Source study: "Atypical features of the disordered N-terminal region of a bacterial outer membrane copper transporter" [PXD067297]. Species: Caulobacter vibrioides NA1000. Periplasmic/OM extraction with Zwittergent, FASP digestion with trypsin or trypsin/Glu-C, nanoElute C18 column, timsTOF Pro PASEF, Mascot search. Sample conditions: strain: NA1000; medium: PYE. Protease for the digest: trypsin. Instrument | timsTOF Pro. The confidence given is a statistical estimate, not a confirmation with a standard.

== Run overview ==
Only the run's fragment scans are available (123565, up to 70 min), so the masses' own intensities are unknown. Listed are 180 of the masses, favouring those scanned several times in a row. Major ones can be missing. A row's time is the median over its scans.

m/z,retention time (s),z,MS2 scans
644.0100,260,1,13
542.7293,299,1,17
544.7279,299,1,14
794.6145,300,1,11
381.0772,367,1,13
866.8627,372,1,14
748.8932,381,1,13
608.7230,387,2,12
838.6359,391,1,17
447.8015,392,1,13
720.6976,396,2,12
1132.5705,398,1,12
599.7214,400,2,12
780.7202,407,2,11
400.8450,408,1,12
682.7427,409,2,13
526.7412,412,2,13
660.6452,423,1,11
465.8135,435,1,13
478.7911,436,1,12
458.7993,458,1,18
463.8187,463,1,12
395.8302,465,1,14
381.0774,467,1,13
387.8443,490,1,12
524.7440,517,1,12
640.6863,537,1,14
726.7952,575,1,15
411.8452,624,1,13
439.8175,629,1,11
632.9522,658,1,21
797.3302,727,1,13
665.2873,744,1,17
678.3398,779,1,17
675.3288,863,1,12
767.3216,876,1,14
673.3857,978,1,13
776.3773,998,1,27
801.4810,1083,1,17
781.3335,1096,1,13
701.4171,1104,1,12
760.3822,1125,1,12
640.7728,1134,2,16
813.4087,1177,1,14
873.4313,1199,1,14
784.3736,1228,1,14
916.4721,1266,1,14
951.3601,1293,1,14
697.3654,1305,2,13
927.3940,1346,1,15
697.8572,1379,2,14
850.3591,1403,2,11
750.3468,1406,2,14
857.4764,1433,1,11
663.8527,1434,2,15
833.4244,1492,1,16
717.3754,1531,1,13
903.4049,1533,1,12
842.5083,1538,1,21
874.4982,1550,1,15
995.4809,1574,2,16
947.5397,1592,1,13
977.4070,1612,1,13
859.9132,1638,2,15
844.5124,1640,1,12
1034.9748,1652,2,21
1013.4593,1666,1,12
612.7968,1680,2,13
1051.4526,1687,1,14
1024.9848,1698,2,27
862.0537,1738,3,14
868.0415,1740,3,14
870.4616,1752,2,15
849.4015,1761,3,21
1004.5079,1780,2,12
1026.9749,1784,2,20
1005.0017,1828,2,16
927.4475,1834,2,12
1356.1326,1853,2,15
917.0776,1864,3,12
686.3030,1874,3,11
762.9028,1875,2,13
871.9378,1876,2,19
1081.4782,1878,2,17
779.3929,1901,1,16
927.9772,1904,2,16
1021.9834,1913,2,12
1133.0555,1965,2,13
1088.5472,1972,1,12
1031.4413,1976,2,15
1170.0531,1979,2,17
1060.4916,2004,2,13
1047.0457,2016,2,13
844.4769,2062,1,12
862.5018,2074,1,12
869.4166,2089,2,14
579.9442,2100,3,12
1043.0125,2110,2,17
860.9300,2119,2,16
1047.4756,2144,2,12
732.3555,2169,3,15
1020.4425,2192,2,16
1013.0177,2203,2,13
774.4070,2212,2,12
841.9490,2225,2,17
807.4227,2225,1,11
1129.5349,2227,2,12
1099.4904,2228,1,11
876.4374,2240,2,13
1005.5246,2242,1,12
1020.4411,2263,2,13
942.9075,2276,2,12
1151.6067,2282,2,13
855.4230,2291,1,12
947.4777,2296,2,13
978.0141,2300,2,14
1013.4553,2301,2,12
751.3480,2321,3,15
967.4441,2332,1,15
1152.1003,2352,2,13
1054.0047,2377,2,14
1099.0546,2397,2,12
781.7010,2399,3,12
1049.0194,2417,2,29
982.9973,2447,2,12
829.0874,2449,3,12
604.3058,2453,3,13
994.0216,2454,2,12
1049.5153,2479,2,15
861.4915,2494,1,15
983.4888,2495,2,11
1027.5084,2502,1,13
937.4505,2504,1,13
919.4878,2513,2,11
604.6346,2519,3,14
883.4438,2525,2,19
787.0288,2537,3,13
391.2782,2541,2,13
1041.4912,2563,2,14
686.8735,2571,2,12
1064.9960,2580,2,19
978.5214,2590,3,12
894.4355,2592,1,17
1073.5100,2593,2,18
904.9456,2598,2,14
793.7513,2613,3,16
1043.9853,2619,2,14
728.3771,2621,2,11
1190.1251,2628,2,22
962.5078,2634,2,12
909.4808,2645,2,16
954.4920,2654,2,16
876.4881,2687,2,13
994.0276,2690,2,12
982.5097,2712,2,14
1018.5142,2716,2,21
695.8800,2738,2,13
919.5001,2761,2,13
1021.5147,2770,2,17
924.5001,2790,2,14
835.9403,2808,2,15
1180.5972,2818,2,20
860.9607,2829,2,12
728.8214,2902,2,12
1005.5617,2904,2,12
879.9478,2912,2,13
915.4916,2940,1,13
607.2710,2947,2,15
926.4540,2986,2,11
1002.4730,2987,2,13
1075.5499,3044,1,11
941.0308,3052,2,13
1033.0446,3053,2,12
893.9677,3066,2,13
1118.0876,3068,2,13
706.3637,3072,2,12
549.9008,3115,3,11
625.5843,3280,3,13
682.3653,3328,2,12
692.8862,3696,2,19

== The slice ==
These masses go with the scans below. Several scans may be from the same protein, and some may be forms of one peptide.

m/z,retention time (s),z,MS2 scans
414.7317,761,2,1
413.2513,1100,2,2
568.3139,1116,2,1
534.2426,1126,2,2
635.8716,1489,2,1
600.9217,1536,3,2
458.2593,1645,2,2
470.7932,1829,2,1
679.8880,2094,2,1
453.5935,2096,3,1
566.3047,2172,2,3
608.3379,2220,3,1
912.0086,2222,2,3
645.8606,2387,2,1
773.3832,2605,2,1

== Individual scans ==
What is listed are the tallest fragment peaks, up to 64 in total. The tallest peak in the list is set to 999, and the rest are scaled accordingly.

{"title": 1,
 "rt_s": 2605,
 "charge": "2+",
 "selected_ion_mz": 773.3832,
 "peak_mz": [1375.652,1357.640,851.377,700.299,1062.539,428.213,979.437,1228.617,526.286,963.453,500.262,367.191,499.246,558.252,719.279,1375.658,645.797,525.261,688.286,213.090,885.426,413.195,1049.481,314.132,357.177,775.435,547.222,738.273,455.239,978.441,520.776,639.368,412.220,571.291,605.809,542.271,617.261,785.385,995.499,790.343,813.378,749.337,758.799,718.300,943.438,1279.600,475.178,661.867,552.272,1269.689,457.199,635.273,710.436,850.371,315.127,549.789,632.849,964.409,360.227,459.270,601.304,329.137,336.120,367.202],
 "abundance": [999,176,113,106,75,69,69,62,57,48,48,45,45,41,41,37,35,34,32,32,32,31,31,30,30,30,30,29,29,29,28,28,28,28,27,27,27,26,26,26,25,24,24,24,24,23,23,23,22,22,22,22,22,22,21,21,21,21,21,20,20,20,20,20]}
Best candidate: AVPDTVILHYTGME
Certainty: fairly high, 90%
Protein: N-acetylmuramoyl-L-alanine amidase (CCNA_02650, A0A0H3CAA9)
Explained peaks: y3 (336.120), y7 (850.371), y8 (963.453), y12 (1375.658), y6-H2O (719.279), y12-H2O (1357.640)

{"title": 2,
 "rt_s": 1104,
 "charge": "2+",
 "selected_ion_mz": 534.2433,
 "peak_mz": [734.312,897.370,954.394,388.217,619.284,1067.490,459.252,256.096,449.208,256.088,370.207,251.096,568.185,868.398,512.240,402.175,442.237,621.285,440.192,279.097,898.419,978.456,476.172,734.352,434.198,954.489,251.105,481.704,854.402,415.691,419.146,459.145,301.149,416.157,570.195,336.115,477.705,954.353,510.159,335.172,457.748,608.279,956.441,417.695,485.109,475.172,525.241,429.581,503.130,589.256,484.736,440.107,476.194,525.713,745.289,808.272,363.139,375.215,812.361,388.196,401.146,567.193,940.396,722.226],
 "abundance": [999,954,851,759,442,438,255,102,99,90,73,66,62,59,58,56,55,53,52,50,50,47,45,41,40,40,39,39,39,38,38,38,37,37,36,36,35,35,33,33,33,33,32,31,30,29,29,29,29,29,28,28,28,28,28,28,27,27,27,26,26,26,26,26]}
Best candidate: LGYDC(cam)APSGK
Certainty: high, 99%
Protein: N-acetylmuramoyl-L-alanine amidase (CCNA_02650, A0A0H3CAA9)
Explained peaks: y4 (388.217), y5 (459.252), y6 (619.284), y7 (734.312), y8 (897.370), y9 (954.394), y9 2+ (477.705), b4 (449.208), y4-H2O (370.207), y5-NH3 (442.237), y8-H2O 2+ (440.192), precursor-H2O 2+ (525.241), internal YD (279.097), internal GYD (336.115), internal C(cam)APS (416.157), internal YDC(cam)A (510.159)

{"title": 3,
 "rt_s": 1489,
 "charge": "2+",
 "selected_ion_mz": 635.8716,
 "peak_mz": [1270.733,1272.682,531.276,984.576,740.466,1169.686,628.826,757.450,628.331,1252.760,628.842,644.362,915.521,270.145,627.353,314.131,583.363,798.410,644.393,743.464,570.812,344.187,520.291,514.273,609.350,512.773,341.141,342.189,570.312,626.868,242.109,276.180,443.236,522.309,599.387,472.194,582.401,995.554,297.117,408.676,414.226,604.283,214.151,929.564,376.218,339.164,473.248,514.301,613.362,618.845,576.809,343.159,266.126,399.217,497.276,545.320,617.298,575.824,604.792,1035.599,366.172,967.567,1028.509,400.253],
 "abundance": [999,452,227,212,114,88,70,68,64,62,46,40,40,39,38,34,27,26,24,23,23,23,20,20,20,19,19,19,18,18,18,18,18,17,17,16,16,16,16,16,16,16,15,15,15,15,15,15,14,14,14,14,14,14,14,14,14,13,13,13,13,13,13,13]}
Best candidate: TK(cam)GGIIIPDTAK
Certainty: medium, 75%
Protein: Co-chaperonin GroES (groES, B8H164), if the peptide is right
Explained peaks: y5 (531.276), y6 (644.362), y7 (757.450), y10 (984.576), y11 (1169.686), b3 (344.187), b5 (514.301), b7 (740.466), b2-NH3 (270.145), b5-NH3 (497.276), b10-H2O (1035.599), precursor-H2O 2+ (626.868), precursor-NH3 2+ (627.353), precursor (1270.733)

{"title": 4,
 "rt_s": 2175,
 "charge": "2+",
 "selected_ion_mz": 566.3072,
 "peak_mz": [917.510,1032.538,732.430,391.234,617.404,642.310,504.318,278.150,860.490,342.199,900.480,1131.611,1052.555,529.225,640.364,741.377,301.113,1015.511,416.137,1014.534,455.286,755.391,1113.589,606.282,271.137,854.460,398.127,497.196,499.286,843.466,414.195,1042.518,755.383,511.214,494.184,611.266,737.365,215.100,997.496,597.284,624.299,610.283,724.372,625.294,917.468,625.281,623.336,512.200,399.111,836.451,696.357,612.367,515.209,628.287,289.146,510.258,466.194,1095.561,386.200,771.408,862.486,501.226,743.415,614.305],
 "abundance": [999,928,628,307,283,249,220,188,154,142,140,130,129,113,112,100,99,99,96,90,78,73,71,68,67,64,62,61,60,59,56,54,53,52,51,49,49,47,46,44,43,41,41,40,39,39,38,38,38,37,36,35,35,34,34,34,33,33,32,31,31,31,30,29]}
Best candidate: VDGQDLLIMK
Certainty: high, 99%
Protein: Co-chaperonin GroES (groES, B8H164)
Explained peaks: y2 (278.150), y3 (391.234), y4 (504.318), y5 (617.404), y6 (732.430), y7 (860.490), y8 (917.510), y9 (1032.538), b2 (215.100), b5 (515.209), b6 (628.287), b7 (741.377), b8 (854.460), y7-NH3 (843.466), y8-NH3 (900.480), y9-H2O (1014.534), y9-NH3 (1015.511), b5-H2O (497.196), b6-H2O (610.283), b6-NH3 (611.266), b8-H2O (836.451), precursor (1131.611), internal DGQ (301.113), internal DLL (342.199), internal GQDL (414.195), internal DGQD (416.137), internal DLLI (455.286)

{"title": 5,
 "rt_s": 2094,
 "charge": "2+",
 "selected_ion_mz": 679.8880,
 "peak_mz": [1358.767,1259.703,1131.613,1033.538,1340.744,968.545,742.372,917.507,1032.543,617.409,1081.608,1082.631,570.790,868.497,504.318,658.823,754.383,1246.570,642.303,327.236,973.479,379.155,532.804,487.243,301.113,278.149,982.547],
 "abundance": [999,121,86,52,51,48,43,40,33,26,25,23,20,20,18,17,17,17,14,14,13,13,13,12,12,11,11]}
Compared with scan 4, the neutral mass is about 227.16 Da heavier. Shared peaks include scan 4's y2, y4, y5, y8 and y9. Moved by the same mass: that scan's b5 to 742.372 (b7 here), b7 to 968.545 (b9 here), b8 to 1081.608 (b10 here).
Best candidate: VKVDGQDLLIMK
Certainty: high, 99%
Protein: Co-chaperonin GroES (groES, B8H164)
Explained peaks: y2 (278.149), y4 (504.318), y5 (617.409), y8 (917.507), y9 (1032.543), y10 (1131.613), y11 (1259.703), b3 (327.236), b7 (742.372), b9 (968.545), b10 (1081.608), b10-NH3 2+ (532.804), precursor (1358.767), internal DGQ (301.113)

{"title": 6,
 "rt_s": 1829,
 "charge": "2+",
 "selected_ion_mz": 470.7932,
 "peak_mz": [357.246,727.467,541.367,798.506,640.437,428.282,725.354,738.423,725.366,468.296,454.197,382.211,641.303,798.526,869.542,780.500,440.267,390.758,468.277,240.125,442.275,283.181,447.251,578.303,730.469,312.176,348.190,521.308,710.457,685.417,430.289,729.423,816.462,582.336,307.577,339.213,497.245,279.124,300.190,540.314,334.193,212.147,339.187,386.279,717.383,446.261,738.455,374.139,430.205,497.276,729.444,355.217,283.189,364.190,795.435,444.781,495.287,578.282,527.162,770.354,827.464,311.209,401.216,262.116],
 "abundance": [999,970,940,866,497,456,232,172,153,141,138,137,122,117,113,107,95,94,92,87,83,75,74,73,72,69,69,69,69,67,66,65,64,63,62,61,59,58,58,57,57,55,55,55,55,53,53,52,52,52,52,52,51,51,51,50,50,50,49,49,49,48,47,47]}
Best candidate: AAASVLAPLK
Certainty: high, 99%
Protein: Carboxypeptidase Q (CCNA_02627, A0A0H3CB13)
Explained peaks: y3 (357.246), y4 (428.282), y5 (541.367), y6 (640.437), y7 (727.467), y8 (798.506), y9 (869.542), y8-H2O (780.500), b5-H2O (382.211), b6-H2O (495.287), internal SVL (300.190)

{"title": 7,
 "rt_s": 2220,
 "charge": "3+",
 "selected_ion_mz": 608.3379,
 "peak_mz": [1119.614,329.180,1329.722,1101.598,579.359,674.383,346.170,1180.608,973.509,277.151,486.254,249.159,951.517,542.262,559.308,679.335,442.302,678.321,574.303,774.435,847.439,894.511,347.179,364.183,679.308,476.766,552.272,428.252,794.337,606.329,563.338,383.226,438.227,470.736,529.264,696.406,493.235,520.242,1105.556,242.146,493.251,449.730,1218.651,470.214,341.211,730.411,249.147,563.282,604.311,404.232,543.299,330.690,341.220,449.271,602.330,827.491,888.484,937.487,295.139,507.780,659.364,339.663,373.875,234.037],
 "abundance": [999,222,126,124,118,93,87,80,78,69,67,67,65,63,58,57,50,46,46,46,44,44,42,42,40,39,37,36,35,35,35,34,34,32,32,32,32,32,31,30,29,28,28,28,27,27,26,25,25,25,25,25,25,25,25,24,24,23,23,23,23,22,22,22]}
Best candidate: IYSLQVPAGSLDHPVVK
Certainty: high, 99%
Protein: Carboxypeptidase Q (CCNA_02627, A0A0H3CB13)
Explained peaks: y4 (442.302), y5 (579.359), y7 2+ (404.232), y8 (894.511), y9 (951.517), y11 (1119.614), y12 (1218.651), y14 2+ (730.411), b2 (277.151), b3 (364.183), y11-H2O (1101.598), y13-NH3 (1329.722), b3-H2O (346.170), a2 (249.159), precursor-H2O 3+ (602.330), internal LQ (242.146), internal SLQ (329.180)

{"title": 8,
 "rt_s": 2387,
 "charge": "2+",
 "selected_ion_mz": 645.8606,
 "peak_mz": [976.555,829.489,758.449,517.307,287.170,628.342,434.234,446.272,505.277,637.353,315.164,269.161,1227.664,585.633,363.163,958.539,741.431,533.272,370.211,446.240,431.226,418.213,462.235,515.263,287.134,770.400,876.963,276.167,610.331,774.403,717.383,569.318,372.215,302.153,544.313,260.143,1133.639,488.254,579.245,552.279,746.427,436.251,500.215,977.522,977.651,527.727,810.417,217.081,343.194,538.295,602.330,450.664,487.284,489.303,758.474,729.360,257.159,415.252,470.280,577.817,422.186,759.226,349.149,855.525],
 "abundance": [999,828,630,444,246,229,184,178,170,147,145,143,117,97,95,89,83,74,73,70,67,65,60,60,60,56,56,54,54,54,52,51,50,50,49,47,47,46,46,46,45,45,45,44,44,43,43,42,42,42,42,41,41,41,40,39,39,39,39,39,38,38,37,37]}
Best candidate: GTGVFALQAGLTR
Certainty: high, 99%
Protein: N-acetylmuramoyl-L-alanine amidase (CCNA_02650, A0A0H3CAA9)
Explained peaks: y2 (276.167), y4 (446.272), y5 (517.307), y7 (758.449), y8 (829.489), y8 2+ (415.252), y9 (976.555), b4 (315.164), b5 (462.235), b6 (533.272), b8 (774.403), y7-NH3 (741.431), y9-H2O (958.539), b6-H2O (515.263), b7-H2O (628.342), a4 (287.170), a6 (505.277), precursor-NH3 2+ (637.353), internal LQAG (370.211)

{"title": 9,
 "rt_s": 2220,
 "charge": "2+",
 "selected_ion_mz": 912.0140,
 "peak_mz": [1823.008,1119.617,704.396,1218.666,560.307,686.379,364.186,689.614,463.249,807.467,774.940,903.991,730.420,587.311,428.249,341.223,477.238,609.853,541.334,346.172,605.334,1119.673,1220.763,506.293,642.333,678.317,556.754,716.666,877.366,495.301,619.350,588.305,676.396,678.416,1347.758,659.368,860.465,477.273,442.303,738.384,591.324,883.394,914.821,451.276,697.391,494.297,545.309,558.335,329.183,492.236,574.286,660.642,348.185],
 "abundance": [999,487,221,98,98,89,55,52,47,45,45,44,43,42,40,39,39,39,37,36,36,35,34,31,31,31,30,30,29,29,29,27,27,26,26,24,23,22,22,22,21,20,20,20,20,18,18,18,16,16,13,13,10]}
Same neutral mass as scan 7, at another charge and at about the same time. Recurring here: scan 7's b3, y4, y11, y12 and y14 2+.
Best candidate: IYSLQVPAGSLDHPVVK
Certainty: fairly high, 90%
Protein: Carboxypeptidase Q (CCNA_02627, A0A0H3CB13)
Explained peaks: y4 (442.303), y7 (807.467), y11 (1119.617), y11 2+ (560.307), y12 (1218.666), y12 2+ (609.853), y14 2+ (730.420), b3 (364.186), b4 (477.273), b5 (605.334), b6 (704.396), b3-H2O (346.172), b5-H2O (587.311), b5-NH3 (588.305), b6-H2O (686.379), precursor (1823.008), internal SLQ (329.183), internal SLQV (428.249)

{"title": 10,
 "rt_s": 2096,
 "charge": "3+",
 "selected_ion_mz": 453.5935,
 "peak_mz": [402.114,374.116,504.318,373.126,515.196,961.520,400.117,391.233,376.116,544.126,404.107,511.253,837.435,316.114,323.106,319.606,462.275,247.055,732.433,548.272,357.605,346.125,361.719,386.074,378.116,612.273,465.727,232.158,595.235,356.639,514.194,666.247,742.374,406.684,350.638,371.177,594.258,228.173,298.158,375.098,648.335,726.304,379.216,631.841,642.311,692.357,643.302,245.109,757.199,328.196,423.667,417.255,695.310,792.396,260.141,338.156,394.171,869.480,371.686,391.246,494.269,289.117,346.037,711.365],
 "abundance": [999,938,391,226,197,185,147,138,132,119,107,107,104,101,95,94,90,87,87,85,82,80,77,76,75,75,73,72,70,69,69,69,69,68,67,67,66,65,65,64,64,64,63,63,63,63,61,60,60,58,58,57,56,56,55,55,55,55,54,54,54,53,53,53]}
Compared with scan 4, this peptide measures about 227.16 Da heavier. Recurring here: scan 4's y3, y4 and y6. Moved by the same mass: that scan's b5 to 742.374 (b7 here).
Best candidate: VKVDGQDLLIMK
Certainty: medium, 70%
Protein: Co-chaperonin GroES (groES, B8H164), if the peptide is right
Explained peaks: y3 (391.233), y4 (504.318), y6 (732.433), b2 (228.173), b7 (742.374), b7 2+ (371.686), y2-H2O (260.141), b8-H2O (837.435)

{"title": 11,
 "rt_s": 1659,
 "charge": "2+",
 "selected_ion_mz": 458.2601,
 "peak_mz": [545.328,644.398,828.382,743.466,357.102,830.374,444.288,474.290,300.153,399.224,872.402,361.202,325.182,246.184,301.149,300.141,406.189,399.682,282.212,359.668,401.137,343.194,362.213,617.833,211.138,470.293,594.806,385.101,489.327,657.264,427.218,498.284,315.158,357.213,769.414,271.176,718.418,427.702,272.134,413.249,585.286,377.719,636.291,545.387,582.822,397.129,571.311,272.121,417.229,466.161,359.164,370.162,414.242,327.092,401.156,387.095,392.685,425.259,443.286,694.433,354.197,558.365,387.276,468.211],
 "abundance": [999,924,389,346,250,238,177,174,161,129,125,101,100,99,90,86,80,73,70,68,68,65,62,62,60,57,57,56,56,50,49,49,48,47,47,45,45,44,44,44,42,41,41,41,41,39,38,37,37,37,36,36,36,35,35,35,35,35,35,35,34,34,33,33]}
Best candidate: GDVVALDVK
Certainty: high, 99%
Protein: Co-chaperonin GroES (groES, B8H164)
Explained peaks: y2 (246.184), y3 (361.202), y4 (474.290), y5 (545.328), y6 (644.398), y7 (743.466), b3 (272.121), b8 (769.414), y3-H2O (343.194), internal ALD (300.153), internal VALD (399.224)

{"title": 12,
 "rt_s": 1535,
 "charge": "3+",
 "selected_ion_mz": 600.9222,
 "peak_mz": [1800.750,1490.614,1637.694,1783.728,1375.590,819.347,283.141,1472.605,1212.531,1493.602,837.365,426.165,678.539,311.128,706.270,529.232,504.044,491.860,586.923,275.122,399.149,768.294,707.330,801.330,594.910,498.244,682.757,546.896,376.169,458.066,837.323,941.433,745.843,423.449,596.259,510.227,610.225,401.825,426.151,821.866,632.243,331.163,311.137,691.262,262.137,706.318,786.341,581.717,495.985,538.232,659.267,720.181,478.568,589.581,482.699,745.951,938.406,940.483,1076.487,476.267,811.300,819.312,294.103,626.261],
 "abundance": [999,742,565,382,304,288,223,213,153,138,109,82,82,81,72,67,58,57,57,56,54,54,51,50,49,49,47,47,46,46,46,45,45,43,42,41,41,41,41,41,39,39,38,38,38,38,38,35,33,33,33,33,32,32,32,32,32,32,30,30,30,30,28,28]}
Best candidate: YFDYHHTMDDTLDK
Certainty: high, 99%
Protein: Carboxypeptidase Q (CCNA_02627, A0A0H3CB13)
Explained peaks: y2 (262.137), y4 (476.267), y6 (706.318), y7 (837.365), y8 (938.406), y9 2+ (538.232), y10 (1212.531), y11 (1375.590), y12 (1490.614), y13 (1637.694), y13 2+ (819.347), b2 (311.137), b3 (426.165), b7 2+ (482.699), y9-H2O 2+ (529.232), y12-H2O (1472.605), a2 (283.141), precursor-H2O 3+ (594.910), precursor (1800.750), internal HH (275.122), internal HHT (376.169)

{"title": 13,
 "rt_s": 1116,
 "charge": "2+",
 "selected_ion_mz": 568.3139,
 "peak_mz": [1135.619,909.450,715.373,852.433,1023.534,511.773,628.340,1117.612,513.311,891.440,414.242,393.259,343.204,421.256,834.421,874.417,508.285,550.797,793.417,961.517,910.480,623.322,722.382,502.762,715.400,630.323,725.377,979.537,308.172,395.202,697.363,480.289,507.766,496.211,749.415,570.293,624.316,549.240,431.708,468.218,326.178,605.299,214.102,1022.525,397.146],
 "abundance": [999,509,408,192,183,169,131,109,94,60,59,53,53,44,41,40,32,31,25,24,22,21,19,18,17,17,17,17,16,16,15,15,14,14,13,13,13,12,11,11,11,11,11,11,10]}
Best candidate: ILGHSDVAPAR
Certainty: high, 99%
Protein: N-acetylmuramoyl-L-alanine amidase (CCNA_02650, A0A0H3CAA9)
Explained peaks: y3 (343.204), y4 (414.242), y5 (513.311), y6 (628.340), y7 (715.373), y8 (852.433), y9 (909.450), y10 (1022.525), y10 2+ (511.773), b4 (421.256), b5 (508.285), b6 (623.322), b7 (722.382), b8 (793.417), b10 (961.517), y3-NH3 (326.178), y7-H2O (697.363), y8-H2O (834.421), y9-H2O (891.440), y10-H2O 2+ (502.762), b6-H2O (605.299), a4 (393.259), a5 (480.289), precursor (1135.619), internal LGH (308.172), internal LGHS (395.202), internal GHSD (397.146)

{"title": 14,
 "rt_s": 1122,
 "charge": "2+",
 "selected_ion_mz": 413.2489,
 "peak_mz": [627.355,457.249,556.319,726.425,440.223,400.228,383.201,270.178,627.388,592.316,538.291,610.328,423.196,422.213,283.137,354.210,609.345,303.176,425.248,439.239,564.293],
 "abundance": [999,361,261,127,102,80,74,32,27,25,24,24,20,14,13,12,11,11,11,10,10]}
Best candidate: VVAVGPGAR
Certainty: high, 99%
Protein: Co-chaperonin GroES (groES, B8H164)
Explained peaks: y3 (303.176), y4 (400.228), y5 (457.249), y6 (556.319), y7 (627.355), y8 (726.425), b3 (270.178), y4-NH3 (383.201), y5-NH3 (440.223), y7-NH3 (610.328), internal GPGA (283.137)

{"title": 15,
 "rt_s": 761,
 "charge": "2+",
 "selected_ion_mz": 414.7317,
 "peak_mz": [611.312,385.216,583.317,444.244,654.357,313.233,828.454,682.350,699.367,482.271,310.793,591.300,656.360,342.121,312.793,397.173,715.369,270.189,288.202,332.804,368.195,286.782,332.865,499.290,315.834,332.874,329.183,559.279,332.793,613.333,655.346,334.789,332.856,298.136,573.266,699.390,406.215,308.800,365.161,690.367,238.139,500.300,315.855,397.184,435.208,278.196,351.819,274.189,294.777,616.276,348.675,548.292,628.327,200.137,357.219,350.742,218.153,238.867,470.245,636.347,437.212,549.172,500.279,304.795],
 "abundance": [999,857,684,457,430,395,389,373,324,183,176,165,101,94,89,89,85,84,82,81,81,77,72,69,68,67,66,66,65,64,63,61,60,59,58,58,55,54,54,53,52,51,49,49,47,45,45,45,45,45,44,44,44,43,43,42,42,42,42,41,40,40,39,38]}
Best candidate: LRDPEAK
Certainty: high, 98%
Protein: N-acetylmuramoyl-L-alanine amidase (CCNA_02650, A0A0H3CAA9)
Explained peaks: y2 (218.153), y4 (444.244), y5 (559.279), y6 (715.369), b2 (270.189), b3 (385.216), b4 (482.271), b5 (611.312), b6 (682.350), y2-H2O (200.137), y3-H2O (329.183), b3-NH3 (368.195), a3 (357.219), a5 (583.317), a6 (654.357), precursor-NH3 2+ (406.215), precursor (828.454), internal PEA (298.136)

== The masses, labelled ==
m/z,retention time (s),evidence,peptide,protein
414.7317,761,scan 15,LRDPEAK,N-acetylmuramoyl-L-alanine amidase (A0A0H3CAA9)
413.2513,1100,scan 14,VVAVGPGAR,groES
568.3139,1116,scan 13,ILGHSDVAPAR,N-acetylmuramoyl-L-alanine amidase (A0A0H3CAA9)
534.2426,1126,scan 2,LGYDC(cam)APSGK,N-acetylmuramoyl-L-alanine amidase (A0A0H3CAA9)
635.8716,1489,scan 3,TK(cam)GGIIIPDTAK (uncertain),"groES, if the peptide is right"
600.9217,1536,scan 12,YFDYHHTMDDTLDK,Carboxypeptidase Q (A0A0H3CB13)
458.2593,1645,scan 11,GDVVALDVK,groES
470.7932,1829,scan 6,AAASVLAPLK,Carboxypeptidase Q (A0A0H3CB13)
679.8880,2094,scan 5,VKVDGQDLLIMK,groES
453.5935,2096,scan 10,VKVDGQDLLIMK (uncertain),"groES, if the peptide is right"
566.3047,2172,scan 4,VDGQDLLIMK,groES
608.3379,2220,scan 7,IYSLQVPAGSLDHPVVK,Carboxypeptidase Q (A0A0H3CB13)
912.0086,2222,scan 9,IYSLQVPAGSLDHPVVK,Carboxypeptidase Q (A0A0H3CB13)
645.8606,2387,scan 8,GTGVFALQAGLTR,N-acetylmuramoyl-L-alanine amidase (A0A0H3CAA9)
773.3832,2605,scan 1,AVPDTVILHYTGME,N-acetylmuramoyl-L-alanine amidase (A0A0H3CAA9)

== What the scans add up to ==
- Scans 1, 2, 8, 13 and 15: 5 peptides of N-acetylmuramoyl-L-alanine amidase (CCNA_02650, A0A0H3CAA9). These scans cover residues 18-31, 40-46, 130-140 and 178-200 of its 242 residues.
- Scans 4, 5, 11 and 14: 4 peptides of Co-chaperonin GroES (groES, B8H164). These scans cover residues 40-48, 52-60 and 75-86 of its 96 residues. Scans 3 and 10 may belong here too.
- Scans 6, 7, 9 and 12: 3 peptides of Carboxypeptidase Q (CCNA_02627, A0A0H3CB13). These scans cover residues 355-381 and 416-429 of its 467 residues.